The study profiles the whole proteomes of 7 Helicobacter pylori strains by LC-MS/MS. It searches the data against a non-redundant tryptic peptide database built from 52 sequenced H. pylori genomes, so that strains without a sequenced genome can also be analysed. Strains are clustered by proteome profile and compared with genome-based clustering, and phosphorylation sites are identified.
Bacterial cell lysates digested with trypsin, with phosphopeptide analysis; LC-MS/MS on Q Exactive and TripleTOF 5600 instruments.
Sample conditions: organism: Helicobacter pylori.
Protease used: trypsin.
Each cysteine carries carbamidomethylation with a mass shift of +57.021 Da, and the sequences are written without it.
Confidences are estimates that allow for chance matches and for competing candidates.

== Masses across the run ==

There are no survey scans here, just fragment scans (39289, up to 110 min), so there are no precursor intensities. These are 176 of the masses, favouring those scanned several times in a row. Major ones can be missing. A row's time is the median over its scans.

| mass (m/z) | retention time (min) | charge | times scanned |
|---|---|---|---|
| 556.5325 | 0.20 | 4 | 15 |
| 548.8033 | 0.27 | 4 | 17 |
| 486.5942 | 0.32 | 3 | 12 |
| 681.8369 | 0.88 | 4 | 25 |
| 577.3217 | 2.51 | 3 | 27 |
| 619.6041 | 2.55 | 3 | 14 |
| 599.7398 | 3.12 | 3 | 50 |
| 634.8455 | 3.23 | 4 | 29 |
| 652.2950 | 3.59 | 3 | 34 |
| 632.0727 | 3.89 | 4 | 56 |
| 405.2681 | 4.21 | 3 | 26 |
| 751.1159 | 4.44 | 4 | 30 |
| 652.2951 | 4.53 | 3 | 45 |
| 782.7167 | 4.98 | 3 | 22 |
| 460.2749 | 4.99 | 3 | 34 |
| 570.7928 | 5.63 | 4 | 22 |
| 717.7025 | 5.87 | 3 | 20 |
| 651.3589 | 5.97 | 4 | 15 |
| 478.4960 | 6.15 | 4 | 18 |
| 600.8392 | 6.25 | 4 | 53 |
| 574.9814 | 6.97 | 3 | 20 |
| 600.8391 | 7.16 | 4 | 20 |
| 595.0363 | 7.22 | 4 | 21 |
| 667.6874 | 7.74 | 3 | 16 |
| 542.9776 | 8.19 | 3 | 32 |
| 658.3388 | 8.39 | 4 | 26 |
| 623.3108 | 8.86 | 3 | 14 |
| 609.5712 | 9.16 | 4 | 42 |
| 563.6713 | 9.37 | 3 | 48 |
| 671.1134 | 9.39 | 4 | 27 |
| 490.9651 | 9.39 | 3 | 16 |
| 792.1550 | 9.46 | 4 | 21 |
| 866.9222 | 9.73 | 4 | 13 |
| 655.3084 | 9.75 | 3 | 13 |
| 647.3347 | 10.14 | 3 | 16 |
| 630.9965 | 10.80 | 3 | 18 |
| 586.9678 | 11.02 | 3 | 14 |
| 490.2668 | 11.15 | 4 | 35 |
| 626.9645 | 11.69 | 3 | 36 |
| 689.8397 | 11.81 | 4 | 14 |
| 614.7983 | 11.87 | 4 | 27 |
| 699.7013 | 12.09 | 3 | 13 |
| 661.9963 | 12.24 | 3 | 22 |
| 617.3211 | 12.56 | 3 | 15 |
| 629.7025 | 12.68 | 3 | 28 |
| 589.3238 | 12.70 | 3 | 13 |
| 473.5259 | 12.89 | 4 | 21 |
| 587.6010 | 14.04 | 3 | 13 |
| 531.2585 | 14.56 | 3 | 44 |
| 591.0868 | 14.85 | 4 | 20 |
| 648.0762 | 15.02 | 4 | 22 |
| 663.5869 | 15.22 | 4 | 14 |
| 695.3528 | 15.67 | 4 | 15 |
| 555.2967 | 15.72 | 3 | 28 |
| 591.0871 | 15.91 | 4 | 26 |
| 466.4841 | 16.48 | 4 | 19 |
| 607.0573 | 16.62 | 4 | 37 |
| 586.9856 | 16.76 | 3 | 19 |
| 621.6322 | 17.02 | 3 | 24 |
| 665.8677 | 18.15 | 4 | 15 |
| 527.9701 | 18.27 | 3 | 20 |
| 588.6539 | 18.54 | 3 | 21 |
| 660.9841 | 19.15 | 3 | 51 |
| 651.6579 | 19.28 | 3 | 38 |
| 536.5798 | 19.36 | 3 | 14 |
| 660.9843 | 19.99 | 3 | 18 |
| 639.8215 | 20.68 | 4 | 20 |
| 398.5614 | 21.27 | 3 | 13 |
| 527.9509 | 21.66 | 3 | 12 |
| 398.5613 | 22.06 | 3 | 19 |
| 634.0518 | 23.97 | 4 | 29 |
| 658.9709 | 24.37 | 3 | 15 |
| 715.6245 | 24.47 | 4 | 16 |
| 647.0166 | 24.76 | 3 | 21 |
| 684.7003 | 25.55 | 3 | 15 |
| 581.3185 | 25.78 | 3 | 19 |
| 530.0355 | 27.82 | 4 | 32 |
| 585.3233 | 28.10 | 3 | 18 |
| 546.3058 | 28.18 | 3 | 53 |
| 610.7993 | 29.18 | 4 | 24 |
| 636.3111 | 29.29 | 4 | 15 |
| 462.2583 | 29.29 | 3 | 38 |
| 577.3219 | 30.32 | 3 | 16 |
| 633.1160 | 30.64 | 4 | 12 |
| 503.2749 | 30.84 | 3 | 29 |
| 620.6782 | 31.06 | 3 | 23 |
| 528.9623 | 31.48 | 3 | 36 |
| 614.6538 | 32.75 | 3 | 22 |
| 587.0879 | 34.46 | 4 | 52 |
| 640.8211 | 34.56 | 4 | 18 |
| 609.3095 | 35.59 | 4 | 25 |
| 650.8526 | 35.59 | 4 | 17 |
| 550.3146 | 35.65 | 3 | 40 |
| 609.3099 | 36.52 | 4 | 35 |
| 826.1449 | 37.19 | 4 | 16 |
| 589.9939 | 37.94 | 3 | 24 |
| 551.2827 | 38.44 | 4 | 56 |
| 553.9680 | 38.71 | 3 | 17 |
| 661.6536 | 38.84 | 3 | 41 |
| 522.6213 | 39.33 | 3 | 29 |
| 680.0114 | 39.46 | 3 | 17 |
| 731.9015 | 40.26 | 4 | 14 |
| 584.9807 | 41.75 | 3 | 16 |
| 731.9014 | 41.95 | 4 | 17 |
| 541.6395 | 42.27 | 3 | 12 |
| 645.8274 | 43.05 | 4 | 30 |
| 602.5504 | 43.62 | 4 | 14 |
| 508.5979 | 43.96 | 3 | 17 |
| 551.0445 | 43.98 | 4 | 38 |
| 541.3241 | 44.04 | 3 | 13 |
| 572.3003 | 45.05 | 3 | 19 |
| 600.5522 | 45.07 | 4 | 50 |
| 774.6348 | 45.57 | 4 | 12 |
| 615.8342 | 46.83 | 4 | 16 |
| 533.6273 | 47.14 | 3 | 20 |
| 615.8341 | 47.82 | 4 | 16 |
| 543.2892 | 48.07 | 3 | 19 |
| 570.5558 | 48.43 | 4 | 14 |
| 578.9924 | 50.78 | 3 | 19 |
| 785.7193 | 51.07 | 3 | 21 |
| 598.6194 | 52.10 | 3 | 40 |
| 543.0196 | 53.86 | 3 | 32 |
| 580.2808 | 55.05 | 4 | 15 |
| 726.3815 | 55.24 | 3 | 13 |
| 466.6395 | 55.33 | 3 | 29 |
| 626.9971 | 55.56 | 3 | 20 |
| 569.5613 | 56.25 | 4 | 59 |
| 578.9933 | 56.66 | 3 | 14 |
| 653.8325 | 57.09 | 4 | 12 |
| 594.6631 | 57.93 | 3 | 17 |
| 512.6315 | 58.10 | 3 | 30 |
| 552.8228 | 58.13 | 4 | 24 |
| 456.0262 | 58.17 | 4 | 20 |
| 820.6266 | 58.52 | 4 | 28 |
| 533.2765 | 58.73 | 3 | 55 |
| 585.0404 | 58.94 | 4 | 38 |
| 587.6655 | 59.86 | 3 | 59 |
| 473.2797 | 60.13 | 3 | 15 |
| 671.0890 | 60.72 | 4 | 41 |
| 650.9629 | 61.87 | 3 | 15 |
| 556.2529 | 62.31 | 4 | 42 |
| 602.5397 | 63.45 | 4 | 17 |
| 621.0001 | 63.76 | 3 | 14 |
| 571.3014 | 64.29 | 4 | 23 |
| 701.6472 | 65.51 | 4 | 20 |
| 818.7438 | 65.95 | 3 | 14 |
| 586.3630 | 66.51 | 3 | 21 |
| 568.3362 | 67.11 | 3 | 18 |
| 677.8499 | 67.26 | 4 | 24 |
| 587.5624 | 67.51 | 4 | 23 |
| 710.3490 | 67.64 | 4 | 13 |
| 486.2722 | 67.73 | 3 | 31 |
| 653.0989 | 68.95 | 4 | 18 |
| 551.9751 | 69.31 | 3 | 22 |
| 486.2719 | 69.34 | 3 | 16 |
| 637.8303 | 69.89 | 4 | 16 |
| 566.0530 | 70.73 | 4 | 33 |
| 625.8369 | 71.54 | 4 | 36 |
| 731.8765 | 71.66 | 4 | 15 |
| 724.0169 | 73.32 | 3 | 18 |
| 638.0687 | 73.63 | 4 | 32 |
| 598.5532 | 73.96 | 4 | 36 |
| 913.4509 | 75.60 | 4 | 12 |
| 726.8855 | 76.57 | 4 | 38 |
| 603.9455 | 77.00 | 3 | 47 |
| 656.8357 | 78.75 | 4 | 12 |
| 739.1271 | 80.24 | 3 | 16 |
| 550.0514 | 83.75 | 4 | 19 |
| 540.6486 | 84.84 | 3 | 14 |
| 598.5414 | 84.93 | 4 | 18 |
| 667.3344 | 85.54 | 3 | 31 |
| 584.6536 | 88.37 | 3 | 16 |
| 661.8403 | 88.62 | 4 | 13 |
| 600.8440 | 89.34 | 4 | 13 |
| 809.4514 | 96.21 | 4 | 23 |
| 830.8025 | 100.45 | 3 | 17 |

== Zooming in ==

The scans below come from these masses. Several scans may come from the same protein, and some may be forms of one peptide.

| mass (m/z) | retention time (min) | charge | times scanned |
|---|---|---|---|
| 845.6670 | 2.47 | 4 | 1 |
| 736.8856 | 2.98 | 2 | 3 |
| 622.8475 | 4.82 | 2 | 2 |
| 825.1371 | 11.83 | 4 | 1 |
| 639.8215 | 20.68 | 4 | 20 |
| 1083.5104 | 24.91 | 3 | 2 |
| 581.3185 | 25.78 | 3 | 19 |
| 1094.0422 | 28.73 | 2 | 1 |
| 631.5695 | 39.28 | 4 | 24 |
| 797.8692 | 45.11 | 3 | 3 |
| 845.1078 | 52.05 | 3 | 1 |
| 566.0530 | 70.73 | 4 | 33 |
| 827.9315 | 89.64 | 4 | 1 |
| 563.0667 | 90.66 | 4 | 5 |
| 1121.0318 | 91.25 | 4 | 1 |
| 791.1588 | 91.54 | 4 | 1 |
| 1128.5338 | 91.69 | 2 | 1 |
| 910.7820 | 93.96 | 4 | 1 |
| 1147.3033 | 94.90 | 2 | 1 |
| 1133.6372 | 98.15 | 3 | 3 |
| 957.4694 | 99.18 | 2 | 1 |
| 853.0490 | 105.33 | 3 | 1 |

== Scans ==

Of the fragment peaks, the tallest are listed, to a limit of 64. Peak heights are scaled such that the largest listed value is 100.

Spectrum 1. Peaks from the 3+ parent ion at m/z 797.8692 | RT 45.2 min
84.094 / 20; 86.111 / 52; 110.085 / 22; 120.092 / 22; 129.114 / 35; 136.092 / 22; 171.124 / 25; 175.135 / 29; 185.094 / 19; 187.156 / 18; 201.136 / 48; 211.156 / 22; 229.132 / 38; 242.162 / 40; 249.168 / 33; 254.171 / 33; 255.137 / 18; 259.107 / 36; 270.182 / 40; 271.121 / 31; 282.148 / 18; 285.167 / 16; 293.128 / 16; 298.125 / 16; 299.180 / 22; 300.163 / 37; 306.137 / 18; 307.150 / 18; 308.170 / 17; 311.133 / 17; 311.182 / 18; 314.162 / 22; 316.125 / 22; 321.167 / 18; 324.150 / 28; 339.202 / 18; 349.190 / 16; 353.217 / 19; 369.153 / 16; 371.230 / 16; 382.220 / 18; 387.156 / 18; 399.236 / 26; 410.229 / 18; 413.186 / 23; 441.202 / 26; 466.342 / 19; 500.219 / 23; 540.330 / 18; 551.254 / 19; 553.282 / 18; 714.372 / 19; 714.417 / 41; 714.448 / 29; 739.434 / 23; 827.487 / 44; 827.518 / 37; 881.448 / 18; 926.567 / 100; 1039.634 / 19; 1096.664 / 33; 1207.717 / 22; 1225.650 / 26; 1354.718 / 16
Likeliest peptide: unassigned

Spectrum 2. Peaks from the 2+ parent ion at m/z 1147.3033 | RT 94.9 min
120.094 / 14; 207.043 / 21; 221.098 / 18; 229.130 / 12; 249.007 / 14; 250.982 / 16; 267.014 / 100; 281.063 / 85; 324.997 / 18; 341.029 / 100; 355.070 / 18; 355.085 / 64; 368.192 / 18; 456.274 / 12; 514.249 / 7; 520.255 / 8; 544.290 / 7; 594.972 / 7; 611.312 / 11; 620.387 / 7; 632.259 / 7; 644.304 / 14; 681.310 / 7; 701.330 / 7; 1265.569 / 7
Likeliest peptide: none found

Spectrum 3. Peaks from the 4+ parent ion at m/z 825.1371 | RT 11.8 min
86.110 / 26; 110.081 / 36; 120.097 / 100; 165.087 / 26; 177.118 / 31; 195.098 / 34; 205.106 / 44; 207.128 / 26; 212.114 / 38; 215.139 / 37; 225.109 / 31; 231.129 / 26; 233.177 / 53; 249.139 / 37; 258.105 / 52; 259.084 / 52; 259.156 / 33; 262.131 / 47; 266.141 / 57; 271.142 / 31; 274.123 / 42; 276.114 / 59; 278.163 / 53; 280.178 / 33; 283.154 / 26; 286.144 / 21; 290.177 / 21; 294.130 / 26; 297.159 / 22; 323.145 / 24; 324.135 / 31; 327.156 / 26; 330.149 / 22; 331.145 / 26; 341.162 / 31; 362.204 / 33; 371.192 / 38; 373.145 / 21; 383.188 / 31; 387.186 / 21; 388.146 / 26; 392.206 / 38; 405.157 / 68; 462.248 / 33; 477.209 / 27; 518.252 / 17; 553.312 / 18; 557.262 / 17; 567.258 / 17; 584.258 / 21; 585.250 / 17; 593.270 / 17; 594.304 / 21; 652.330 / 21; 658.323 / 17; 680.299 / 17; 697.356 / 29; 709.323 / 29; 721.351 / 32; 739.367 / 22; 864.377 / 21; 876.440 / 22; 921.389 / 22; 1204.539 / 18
Likeliest peptide: M(+15.99)QEFLGFGVVGNFAGHLEQAGESHSFINMK
Certainty: uncertain
From: Valyl-tRNA synthetase (HK440_01010, A0AAE7AML4), if the peptide is right
Fragment annotation:
m/z 278.163: y2
m/z 392.206: y3
m/z 652.330: y5
m/z 739.367: y6
m/z 876.440: y7
m/z 276.114: b2
m/z 405.157: b3
m/z 721.351: y6-H2O
m/z 259.084: b2-NH3
m/z 658.323: b6-CH4SO

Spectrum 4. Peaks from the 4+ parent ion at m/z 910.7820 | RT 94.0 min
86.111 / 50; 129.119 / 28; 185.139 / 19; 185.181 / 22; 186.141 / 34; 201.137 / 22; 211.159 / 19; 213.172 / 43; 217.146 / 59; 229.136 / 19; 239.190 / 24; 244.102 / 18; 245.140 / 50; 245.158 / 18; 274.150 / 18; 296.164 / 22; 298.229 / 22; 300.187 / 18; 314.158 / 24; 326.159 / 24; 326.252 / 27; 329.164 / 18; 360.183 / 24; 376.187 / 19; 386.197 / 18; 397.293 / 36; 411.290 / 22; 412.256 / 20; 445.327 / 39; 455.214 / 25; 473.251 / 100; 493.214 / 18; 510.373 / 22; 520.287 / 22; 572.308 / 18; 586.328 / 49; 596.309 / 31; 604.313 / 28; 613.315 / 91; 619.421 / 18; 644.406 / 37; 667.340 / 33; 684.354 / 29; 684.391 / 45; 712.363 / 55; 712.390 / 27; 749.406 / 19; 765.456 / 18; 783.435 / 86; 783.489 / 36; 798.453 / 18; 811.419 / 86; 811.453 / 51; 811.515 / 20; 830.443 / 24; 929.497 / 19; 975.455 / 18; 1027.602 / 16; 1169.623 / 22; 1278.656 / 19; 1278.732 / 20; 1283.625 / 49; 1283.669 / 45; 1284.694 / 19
Likeliest peptide: RGDGLNVVPFIDIMLVLLAIVLSVSTFIAQGKIK
Certainty: uncertain
From: Biopolymer transport protein ExbD (exbD, A0A1Q2QV09), if the peptide is right
Fragment annotation:
m/z 445.327: y4
m/z 644.406: y6
m/z 1278.732: y12
m/z 329.164: b3
m/z 613.315: b6
m/z 712.363: b7
m/z 811.453: b8
m/z 1283.669: b12
m/z 186.141: a2
m/z 684.391: a7
m/z 1284.694: b12 isotope

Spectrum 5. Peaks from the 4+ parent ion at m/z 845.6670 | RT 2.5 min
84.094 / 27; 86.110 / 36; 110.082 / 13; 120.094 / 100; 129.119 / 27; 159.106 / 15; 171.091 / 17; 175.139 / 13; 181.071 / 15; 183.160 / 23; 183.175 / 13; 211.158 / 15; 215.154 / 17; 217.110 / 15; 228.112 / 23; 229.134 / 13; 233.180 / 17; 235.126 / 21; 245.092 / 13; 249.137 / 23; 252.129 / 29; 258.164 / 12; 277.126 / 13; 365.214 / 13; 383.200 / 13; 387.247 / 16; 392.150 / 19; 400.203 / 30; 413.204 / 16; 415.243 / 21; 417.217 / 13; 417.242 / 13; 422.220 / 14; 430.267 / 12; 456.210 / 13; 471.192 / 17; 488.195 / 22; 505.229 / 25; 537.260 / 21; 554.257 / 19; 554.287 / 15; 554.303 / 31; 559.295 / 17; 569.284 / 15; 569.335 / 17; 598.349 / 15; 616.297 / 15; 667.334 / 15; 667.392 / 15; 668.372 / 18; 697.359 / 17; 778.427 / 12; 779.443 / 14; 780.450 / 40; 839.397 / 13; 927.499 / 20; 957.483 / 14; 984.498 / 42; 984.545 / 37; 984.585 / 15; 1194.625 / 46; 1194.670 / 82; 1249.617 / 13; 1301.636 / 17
Likeliest peptide: KEDDKVEITSGVFEDFSTGTPIGFLIHNQR
Certainty: probable
From: Chorismate synthase (aroC, P56122)
Fragment annotation:
m/z 417.217: y3
m/z 554.287: y4
m/z 780.450: y6
m/z 927.499: y7
m/z 984.545: y8
m/z 1194.670: y10
m/z 488.195: b4
m/z 616.297: b5
m/z 957.483: b8
m/z 1301.636: b12
m/z 400.203: y3-NH3
m/z 537.260: y4-NH3
m/z 668.372: y12-NH3 2+
m/z 697.359: b6-H2O
m/z 392.150: internal FED

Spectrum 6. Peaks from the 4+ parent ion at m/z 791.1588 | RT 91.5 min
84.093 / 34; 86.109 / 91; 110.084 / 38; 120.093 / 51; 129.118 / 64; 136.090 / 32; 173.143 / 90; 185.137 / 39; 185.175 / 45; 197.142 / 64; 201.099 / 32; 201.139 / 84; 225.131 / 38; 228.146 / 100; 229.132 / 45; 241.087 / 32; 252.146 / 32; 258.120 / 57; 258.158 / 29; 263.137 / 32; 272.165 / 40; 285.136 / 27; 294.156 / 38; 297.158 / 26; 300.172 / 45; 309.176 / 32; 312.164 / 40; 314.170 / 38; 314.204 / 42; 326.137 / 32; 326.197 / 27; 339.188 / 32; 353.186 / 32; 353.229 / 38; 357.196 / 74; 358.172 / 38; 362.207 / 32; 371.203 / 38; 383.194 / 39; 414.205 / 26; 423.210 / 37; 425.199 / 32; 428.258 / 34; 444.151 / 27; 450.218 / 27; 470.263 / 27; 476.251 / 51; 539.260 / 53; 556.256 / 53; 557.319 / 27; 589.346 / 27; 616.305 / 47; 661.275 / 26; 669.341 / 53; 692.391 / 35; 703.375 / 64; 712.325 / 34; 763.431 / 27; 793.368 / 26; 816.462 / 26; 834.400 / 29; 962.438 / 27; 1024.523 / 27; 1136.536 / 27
Likeliest peptide: SLAEINSTIMVIVQEINAVSSQMNLNSQK
Certainty: probable
From: Methyl-accepting chemotaxis protein TlpB (tlpB, A0AAE7AND4)
Fragment annotation:
m/z 362.207: y3
m/z 476.251: y4
m/z 589.346: y5
m/z 703.375: y6
m/z 834.400: y7
m/z 962.438: y8
m/z 1136.536: y10
m/z 272.165: b3
m/z 383.194: b4-H2O

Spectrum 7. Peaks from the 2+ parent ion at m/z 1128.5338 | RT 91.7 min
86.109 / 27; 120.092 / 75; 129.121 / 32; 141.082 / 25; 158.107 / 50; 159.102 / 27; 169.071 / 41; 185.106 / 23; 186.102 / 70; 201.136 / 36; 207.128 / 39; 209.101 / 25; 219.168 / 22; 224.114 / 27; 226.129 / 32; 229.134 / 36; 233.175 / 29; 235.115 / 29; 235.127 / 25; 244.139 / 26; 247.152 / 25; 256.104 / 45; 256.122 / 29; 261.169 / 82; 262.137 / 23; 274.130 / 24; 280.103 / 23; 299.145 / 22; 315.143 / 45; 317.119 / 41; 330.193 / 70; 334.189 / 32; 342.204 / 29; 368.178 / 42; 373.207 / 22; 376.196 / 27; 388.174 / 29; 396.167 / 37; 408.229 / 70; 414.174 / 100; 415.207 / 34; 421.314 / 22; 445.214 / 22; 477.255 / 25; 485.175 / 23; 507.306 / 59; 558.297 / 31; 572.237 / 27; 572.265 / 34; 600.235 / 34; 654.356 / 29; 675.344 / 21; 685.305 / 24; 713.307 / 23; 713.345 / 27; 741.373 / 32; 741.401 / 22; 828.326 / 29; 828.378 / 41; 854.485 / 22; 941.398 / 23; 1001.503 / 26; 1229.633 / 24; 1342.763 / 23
Likeliest peptide: NAEPSGGDWLDIFLSFVFNK
Certainty: probable
From: a variant or close relative of Cag pathogenicity island protein (cagA, Q9RF16)
Fragment annotation:
m/z 408.229: y3
m/z 507.306: y4
m/z 654.356: y5
m/z 741.401: y6
m/z 854.485: y7
m/z 1229.633: y10
m/z 1342.763: y11
m/z 315.143: b3
m/z 244.139: y2-NH3

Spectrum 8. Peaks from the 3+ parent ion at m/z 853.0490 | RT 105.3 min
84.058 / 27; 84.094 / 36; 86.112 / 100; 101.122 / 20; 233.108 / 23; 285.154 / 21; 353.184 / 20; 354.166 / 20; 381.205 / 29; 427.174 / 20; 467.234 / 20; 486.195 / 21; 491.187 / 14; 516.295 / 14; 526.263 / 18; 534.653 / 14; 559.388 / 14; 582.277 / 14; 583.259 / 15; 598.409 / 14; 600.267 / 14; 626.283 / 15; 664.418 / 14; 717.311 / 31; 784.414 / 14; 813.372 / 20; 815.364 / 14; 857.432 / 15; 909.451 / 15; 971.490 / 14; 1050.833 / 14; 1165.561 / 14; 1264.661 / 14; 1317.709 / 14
Likeliest peptide: unassigned

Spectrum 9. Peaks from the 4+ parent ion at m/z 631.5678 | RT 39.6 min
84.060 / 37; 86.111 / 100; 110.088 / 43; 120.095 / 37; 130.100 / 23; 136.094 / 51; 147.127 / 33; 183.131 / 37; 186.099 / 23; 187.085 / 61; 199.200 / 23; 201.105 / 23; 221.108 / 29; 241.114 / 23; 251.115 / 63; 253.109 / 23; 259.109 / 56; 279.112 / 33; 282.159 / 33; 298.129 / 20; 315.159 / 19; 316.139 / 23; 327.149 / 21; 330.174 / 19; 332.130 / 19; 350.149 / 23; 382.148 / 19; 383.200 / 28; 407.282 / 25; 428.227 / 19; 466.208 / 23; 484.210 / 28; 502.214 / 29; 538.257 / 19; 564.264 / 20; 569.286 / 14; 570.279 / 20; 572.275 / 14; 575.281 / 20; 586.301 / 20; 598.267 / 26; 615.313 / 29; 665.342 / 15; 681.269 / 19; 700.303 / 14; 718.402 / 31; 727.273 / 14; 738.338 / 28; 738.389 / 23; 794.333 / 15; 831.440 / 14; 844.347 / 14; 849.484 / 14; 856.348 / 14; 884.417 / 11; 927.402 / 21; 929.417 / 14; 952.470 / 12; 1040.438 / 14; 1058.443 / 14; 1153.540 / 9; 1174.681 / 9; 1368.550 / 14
Likeliest peptide: none found

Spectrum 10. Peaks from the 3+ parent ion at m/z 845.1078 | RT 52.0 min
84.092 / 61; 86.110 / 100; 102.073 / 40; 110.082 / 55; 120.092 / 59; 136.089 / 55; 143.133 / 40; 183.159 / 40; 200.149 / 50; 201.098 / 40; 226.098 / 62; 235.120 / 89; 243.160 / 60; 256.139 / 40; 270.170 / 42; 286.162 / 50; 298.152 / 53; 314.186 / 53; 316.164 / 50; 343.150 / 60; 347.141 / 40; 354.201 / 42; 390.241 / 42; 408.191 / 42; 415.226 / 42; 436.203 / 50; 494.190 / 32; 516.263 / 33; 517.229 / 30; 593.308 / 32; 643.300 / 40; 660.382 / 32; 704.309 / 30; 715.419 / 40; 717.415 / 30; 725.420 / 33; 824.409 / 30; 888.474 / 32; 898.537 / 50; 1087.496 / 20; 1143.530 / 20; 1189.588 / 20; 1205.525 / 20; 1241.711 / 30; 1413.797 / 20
Likeliest peptide: no reliable match

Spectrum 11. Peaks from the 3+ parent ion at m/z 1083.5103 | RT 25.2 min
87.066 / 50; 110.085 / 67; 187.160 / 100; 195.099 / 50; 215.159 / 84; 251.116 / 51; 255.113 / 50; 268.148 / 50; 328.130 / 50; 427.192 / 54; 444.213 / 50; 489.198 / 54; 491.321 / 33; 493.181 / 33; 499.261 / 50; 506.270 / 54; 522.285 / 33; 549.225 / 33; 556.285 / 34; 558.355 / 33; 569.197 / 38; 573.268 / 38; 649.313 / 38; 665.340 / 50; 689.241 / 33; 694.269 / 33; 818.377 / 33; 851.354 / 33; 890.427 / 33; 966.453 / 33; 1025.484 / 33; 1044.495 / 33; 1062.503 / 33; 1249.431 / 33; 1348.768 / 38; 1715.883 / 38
Likeliest peptide: unknown

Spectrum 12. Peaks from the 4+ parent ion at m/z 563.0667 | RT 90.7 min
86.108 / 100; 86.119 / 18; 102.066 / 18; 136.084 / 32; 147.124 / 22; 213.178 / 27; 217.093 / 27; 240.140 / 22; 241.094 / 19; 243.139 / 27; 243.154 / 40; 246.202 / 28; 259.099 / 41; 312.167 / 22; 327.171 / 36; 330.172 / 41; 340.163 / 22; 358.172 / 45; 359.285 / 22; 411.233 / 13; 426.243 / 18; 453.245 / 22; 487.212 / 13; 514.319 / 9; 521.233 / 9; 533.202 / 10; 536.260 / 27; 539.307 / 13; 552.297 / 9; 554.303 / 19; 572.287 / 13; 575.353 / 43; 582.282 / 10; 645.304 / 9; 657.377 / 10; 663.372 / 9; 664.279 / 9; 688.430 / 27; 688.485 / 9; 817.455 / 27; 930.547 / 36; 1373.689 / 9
Likeliest peptide: EEVLEYIGSLSVLELSELVK
Certainty: probable
From: Large ribosomal subunit protein bL12 (rplL, P55834)
Fragment annotation:
m/z 359.285: y3
m/z 575.353: y5
m/z 688.430: y6
m/z 817.455: y7
m/z 930.547: y8
m/z 259.099: b2
m/z 358.172: b3
m/z 241.094: b2-H2O
m/z 340.163: b3-H2O
m/z 453.245: b4-H2O
m/z 582.282: b5-H2O
m/z 330.172: a3

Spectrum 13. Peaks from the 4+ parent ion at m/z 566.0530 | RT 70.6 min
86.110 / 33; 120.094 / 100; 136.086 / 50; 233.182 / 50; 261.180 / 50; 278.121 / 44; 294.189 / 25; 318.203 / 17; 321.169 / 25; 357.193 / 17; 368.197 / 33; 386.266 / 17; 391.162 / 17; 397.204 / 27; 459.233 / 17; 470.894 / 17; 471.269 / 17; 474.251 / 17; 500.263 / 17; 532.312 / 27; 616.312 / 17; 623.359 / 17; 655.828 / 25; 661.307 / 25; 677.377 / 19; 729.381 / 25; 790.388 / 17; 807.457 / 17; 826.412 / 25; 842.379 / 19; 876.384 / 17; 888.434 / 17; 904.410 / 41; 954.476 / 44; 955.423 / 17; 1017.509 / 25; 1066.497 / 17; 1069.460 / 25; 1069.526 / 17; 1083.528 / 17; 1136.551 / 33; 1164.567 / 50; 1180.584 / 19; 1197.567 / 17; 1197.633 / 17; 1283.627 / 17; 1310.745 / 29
Likeliest peptide: YGGAITAGLFLNEFIRDEFK
Certainty: probable
From: Cytosol aminopeptidase (pepA, O25294)
Fragment annotation:
m/z 294.189: y2
m/z 807.457: y6
m/z 954.476: y7
m/z 1083.528: y8
m/z 1197.567: y9
m/z 655.828: y10 2+
m/z 729.381: y11 2+
m/z 278.121: b3
m/z 790.388: y6-NH3
m/z 1066.497: y8-NH3
m/z 1180.584: y9-NH3
m/z 616.312: b7-H2O
m/z 391.162: internal NEF

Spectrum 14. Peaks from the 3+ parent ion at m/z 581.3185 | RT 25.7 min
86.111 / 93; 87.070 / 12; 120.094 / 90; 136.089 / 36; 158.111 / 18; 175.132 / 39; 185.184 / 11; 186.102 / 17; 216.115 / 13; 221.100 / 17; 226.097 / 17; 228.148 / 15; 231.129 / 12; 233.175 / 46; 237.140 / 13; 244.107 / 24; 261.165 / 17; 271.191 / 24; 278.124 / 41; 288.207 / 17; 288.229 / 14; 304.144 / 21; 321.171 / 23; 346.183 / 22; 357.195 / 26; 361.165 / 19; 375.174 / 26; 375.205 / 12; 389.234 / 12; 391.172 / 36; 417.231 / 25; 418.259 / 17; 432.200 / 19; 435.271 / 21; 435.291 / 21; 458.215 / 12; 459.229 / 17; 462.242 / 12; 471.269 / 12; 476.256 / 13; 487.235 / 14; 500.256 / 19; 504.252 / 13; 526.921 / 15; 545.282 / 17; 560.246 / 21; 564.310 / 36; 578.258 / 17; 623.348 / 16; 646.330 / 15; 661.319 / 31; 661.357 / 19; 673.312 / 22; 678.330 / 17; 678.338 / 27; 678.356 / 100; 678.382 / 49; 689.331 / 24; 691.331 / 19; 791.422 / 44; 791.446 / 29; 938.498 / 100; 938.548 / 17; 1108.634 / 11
Likeliest peptide: YGGAITAGLFLNEFIR
Certainty: secure
From: Cytosol aminopeptidase (pepA, O25294)
Fragment annotation:
m/z 288.207: y2
m/z 435.271: y3
m/z 564.310: y4
m/z 678.356: y5
m/z 791.446: y6
m/z 938.498: y7
m/z 1108.634: y9
m/z 221.100: b2
m/z 278.124: b3
m/z 462.242: b5
m/z 691.331: b8
m/z 136.089: y2-NH3 2+
m/z 418.259: y3-NH3
m/z 661.319: y5-NH3
m/z 545.282: b6-H2O
m/z 673.312: b8-H2O
m/z 375.205: internal FLN
m/z 504.252: internal FLNE

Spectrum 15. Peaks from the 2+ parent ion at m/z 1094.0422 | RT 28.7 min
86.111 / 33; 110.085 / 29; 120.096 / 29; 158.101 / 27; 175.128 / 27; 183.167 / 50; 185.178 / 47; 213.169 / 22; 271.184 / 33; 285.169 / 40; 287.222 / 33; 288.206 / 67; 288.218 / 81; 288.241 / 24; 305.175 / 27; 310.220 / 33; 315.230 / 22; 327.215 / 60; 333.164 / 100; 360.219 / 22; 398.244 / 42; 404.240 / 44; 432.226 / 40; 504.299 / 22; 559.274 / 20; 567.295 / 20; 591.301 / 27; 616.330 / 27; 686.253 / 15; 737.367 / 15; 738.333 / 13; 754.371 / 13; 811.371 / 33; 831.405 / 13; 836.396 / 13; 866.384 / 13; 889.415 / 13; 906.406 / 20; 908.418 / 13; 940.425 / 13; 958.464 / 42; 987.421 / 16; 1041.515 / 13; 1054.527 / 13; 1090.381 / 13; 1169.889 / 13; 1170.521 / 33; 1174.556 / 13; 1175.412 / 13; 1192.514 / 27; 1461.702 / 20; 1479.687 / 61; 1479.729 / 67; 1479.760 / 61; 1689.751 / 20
Likeliest peptide: IVNAFVPLVEM(+15.99)FGYSTDLR
Certainty: probable
From: Elongation factor G (fusA, P56002)
Fragment annotation:
m/z 288.206: y2
m/z 591.301: y5
m/z 754.371: y6
m/z 811.371: y7
m/z 958.464: y8
m/z 327.215: b3
m/z 398.244: b4
m/z 271.184: y2-NH3
m/z 737.367: y6-NH3
m/z 940.425: y8-H2O
m/z 1041.515: y9-CH4SO
m/z 1479.760: y13-CH4SO
m/z 432.226: internal VNAF

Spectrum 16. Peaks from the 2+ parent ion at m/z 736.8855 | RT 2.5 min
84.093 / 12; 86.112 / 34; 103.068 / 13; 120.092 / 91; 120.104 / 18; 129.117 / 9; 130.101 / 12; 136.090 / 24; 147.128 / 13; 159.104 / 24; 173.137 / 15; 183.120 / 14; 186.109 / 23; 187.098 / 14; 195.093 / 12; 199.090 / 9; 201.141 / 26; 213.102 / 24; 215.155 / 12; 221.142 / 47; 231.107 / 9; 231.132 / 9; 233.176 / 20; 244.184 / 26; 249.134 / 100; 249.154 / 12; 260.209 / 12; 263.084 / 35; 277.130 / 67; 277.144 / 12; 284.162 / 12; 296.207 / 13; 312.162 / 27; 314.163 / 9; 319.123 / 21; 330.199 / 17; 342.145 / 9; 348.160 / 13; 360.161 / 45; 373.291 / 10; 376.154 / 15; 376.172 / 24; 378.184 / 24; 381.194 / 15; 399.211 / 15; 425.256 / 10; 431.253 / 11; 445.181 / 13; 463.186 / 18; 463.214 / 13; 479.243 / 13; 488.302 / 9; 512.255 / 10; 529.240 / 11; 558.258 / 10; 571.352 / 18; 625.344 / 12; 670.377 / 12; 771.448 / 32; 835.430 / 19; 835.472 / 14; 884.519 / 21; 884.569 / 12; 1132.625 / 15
Likeliest peptide: FETFISIM(+15.99)DILK
Certainty: probable
From: Biopolymer transport protein ExbD (exbD, A0A1Q2QV09)
Fragment annotation:
m/z 373.291: y3
m/z 488.302: y4
m/z 835.472: y7
m/z 571.352: y5-CH4SO
m/z 360.161: b3-H2O

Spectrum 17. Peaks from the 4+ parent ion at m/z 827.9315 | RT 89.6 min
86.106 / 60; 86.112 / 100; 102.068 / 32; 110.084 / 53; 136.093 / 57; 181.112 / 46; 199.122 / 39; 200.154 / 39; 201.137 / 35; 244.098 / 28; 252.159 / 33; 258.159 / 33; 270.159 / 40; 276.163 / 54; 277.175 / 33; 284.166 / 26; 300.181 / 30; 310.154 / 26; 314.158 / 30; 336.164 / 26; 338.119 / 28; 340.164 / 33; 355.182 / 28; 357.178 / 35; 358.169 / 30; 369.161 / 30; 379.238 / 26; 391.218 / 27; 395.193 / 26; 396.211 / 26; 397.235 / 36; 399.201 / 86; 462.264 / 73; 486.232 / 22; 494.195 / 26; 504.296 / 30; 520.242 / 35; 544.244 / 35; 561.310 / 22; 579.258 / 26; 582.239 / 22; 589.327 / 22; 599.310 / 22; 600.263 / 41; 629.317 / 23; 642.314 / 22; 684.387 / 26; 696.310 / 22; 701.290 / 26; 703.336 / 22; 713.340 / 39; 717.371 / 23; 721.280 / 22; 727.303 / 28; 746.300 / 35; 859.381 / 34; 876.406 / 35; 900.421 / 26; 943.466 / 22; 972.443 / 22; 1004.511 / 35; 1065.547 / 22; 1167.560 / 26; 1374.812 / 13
Likeliest peptide: IENENLYLIPTAEVTLTNLYNDTIVSVEK
Certainty: probable
From: a variant or close relative of Serine--tRNA ligase (serS, P56458)
Fragment annotation:
m/z 276.163: y2
m/z 462.264: y4
m/z 561.310: y5
m/z 1004.511: y9
m/z 1167.560: y10
m/z 357.178: b3
m/z 486.232: b4
m/z 600.263: b5
m/z 713.340: b6
m/z 876.406: b7
m/z 379.238: y7-H2O 2+
m/z 582.239: b5-H2O
m/z 696.310: b6-NH3
m/z 859.381: b7-NH3
m/z 972.443: b8-NH3
m/z 520.242: internal ENLY
m/z 599.310: internal PTAEVT

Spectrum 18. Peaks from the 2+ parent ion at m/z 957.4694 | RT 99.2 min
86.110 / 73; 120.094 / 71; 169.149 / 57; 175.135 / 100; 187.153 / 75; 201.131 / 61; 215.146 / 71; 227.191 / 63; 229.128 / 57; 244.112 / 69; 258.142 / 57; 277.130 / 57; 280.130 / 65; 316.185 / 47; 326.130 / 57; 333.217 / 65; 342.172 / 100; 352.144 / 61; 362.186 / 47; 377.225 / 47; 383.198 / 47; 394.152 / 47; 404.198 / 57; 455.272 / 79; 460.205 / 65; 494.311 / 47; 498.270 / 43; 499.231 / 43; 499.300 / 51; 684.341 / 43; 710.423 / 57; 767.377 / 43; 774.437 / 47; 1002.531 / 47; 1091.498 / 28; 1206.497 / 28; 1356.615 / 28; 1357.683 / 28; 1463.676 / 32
Likeliest peptide: none found

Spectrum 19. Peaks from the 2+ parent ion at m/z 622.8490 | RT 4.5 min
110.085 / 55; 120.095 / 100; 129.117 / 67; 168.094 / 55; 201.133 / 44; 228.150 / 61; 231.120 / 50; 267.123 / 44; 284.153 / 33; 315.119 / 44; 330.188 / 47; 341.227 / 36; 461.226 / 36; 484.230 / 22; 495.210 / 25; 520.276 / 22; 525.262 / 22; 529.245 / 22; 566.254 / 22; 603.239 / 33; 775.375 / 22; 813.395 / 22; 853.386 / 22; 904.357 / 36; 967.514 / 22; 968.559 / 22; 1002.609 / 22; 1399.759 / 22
Likeliest peptide: KVIEGEQGGISK
Certainty: uncertain
From: site-specific DNA-methyltransferase (adenine-specific) (CV728_07565, A0A518YGW4), if the peptide is right
Fragment annotation:
m/z 775.375: y8

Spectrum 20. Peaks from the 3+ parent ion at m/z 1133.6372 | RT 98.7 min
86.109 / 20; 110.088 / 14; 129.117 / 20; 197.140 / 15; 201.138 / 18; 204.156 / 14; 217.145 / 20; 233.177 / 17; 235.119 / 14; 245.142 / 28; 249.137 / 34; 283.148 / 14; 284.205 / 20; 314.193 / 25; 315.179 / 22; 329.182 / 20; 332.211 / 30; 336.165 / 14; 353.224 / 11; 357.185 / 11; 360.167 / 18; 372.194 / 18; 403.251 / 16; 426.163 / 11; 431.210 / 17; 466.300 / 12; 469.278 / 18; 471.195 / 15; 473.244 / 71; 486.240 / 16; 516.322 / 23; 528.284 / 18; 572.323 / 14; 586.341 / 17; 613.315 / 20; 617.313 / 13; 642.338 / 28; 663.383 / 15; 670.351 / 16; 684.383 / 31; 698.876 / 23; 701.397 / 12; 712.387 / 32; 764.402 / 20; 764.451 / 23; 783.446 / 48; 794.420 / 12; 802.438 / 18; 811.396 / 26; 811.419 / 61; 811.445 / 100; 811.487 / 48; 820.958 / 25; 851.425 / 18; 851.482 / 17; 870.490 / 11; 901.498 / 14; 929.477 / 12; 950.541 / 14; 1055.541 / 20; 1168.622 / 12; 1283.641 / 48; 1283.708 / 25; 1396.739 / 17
Likeliest peptide: RGDGLNVVPFIDIMLVLLAIVLSVSTFIAQGK
Certainty: probable
From: Biopolymer transport protein ExbD (exbD, A0A1Q2QV09)
Fragment annotation:
m/z 516.322: y5
m/z 663.383: y6
m/z 764.451: y7
m/z 851.482: y8
m/z 950.541: y9
m/z 613.315: b6
m/z 712.387: b7
m/z 811.445: b8
m/z 1055.541: b10
m/z 528.284: b10 2+
m/z 1168.622: b11
m/z 1283.641: b12
m/z 642.338: b12 2+
m/z 1396.739: b13
m/z 698.876: b13 2+
m/z 764.402: b14 2+
m/z 820.958: b15 2+
m/z 870.490: b16 2+
m/z 315.179: y3-NH3
m/z 794.420: b8-NH3
m/z 129.117: a1
m/z 684.383: a7
m/z 783.446: a8
m/z 473.244: internal PFID

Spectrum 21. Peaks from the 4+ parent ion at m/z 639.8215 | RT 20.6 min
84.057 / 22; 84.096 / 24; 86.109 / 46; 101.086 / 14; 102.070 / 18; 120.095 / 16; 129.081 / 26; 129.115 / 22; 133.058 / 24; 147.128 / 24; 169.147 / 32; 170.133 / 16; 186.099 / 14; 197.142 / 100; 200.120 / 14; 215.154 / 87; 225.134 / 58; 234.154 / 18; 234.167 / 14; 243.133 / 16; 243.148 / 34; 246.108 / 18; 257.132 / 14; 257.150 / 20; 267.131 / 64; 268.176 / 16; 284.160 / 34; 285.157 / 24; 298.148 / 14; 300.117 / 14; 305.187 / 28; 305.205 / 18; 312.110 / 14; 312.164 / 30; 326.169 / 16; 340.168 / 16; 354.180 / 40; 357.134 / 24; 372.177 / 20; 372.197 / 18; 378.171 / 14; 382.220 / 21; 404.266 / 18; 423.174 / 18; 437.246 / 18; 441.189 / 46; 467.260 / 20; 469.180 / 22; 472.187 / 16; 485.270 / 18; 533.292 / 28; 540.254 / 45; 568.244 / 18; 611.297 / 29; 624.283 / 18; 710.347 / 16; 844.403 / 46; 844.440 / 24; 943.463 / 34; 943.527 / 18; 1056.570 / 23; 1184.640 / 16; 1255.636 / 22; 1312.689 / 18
Likeliest peptide: no peptide assigned

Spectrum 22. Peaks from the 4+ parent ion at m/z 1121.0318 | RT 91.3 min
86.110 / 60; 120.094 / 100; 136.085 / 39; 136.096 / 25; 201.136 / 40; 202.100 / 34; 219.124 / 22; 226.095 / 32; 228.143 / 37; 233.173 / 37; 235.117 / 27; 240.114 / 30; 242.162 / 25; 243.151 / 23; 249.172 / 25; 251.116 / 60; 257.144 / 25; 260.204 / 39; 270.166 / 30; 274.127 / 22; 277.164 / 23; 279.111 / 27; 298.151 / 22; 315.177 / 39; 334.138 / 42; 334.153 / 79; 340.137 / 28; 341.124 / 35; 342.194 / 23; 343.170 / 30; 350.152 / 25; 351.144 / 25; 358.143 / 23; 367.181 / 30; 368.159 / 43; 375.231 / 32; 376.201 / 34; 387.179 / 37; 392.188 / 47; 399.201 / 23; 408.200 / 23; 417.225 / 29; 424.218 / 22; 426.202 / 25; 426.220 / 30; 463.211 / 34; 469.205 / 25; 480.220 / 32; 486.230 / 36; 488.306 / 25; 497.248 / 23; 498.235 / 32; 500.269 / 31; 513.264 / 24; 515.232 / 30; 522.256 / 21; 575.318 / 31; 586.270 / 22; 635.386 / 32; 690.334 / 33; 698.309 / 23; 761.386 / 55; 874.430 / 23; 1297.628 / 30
Likeliest peptide: ADFISNLESSSDVAGLFADYLVQNDLQGLTDYQQQFLDLK
Certainty: outside chance
Next best: ADFISNLESSSDVAGLFADYLVQNDIQGLTDYQQQFLDLK - outside chance
Leucine and isoleucine cannot be told apart here.
From: a variant or close relative of Zinc protease PqqE (pqqE, O25656), if the peptide is right
Fragment annotation under the best match:
m/z 260.204: y2
m/z 375.231: y3
m/z 488.306: y4
m/z 635.386: y5
m/z 1297.628: y10
m/z 334.138: b3
m/z 761.386: b7

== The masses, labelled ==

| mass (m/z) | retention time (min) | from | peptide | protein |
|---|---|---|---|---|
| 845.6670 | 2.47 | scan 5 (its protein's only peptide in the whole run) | KEDDKVEITSGVFEDFSTGTPIGFLIHNQR | aroC (rests on one peptide) |
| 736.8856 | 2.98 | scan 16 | FETFISIM(+15.99)DILK | exbD |
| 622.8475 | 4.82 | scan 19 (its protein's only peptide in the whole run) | KVIEGEQGGISK (uncertain) | site-specific DNA-methyltransferase (adenine-specific) (A0A518YGW4), if the peptide is right (rests on one peptide) |
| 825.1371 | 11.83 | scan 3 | M(+15.99)QEFLGFGVVGNFAGHLEQAGESHSFINMK (uncertain) | Valyl-tRNA synthetase (A0AAE7AML4), if the peptide is right |
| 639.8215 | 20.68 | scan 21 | no label | - |
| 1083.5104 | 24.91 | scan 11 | no label | - |
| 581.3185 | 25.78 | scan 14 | YGGAITAGLFLNEFIR | pepA |
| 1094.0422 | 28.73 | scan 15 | IVNAFVPLVEM(+15.99)FGYSTDLR | fusA |
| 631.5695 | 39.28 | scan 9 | no label | - |
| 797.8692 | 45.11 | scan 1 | no label | - |
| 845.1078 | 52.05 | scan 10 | no label | - |
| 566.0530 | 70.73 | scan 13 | YGGAITAGLFLNEFIRDEFK | pepA |
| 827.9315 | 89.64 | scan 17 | IENENLYLIPTAEVTLTNLYNDTIVSVEK | a variant or close relative of serS |
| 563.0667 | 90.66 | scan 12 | EEVLEYIGSLSVLELSELVK | rplL |
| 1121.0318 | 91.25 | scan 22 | ADFISNLESSSDVAGLFADYLVQNDLQGLTDYQQQFLDLK (only a guess) | a variant or close relative of pqqE, if the peptide is right |
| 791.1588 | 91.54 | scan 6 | SLAEINSTIMVIVQEINAVSSQMNLNSQK | tlpB |
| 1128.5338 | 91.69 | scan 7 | NAEPSGGDWLDIFLSFVFNK | a variant or close relative of cagA |
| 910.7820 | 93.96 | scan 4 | RGDGLNVVPFIDIMLVLLAIVLSVSTFIAQGKIK (uncertain) | exbD, if the peptide is right |
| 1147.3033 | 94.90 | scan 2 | no label | - |
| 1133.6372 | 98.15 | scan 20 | RGDGLNVVPFIDIMLVLLAIVLSVSTFIAQGK | exbD |
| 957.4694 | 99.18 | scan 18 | no label | - |
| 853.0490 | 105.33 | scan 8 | no label | - |

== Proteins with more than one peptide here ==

- Scans 13 and 14: 2 peptides of Cytosol aminopeptidase (pepA, O25294). These scans cover residues 433-452 of its 496 residues.
- Scans 16 and 20: 2 peptides of Biopolymer transport protein ExbD (exbD, A0A1Q2QV09). These scans cover residues 6-37 and 104-115 of its 129 residues. Scan 4 may belong here too.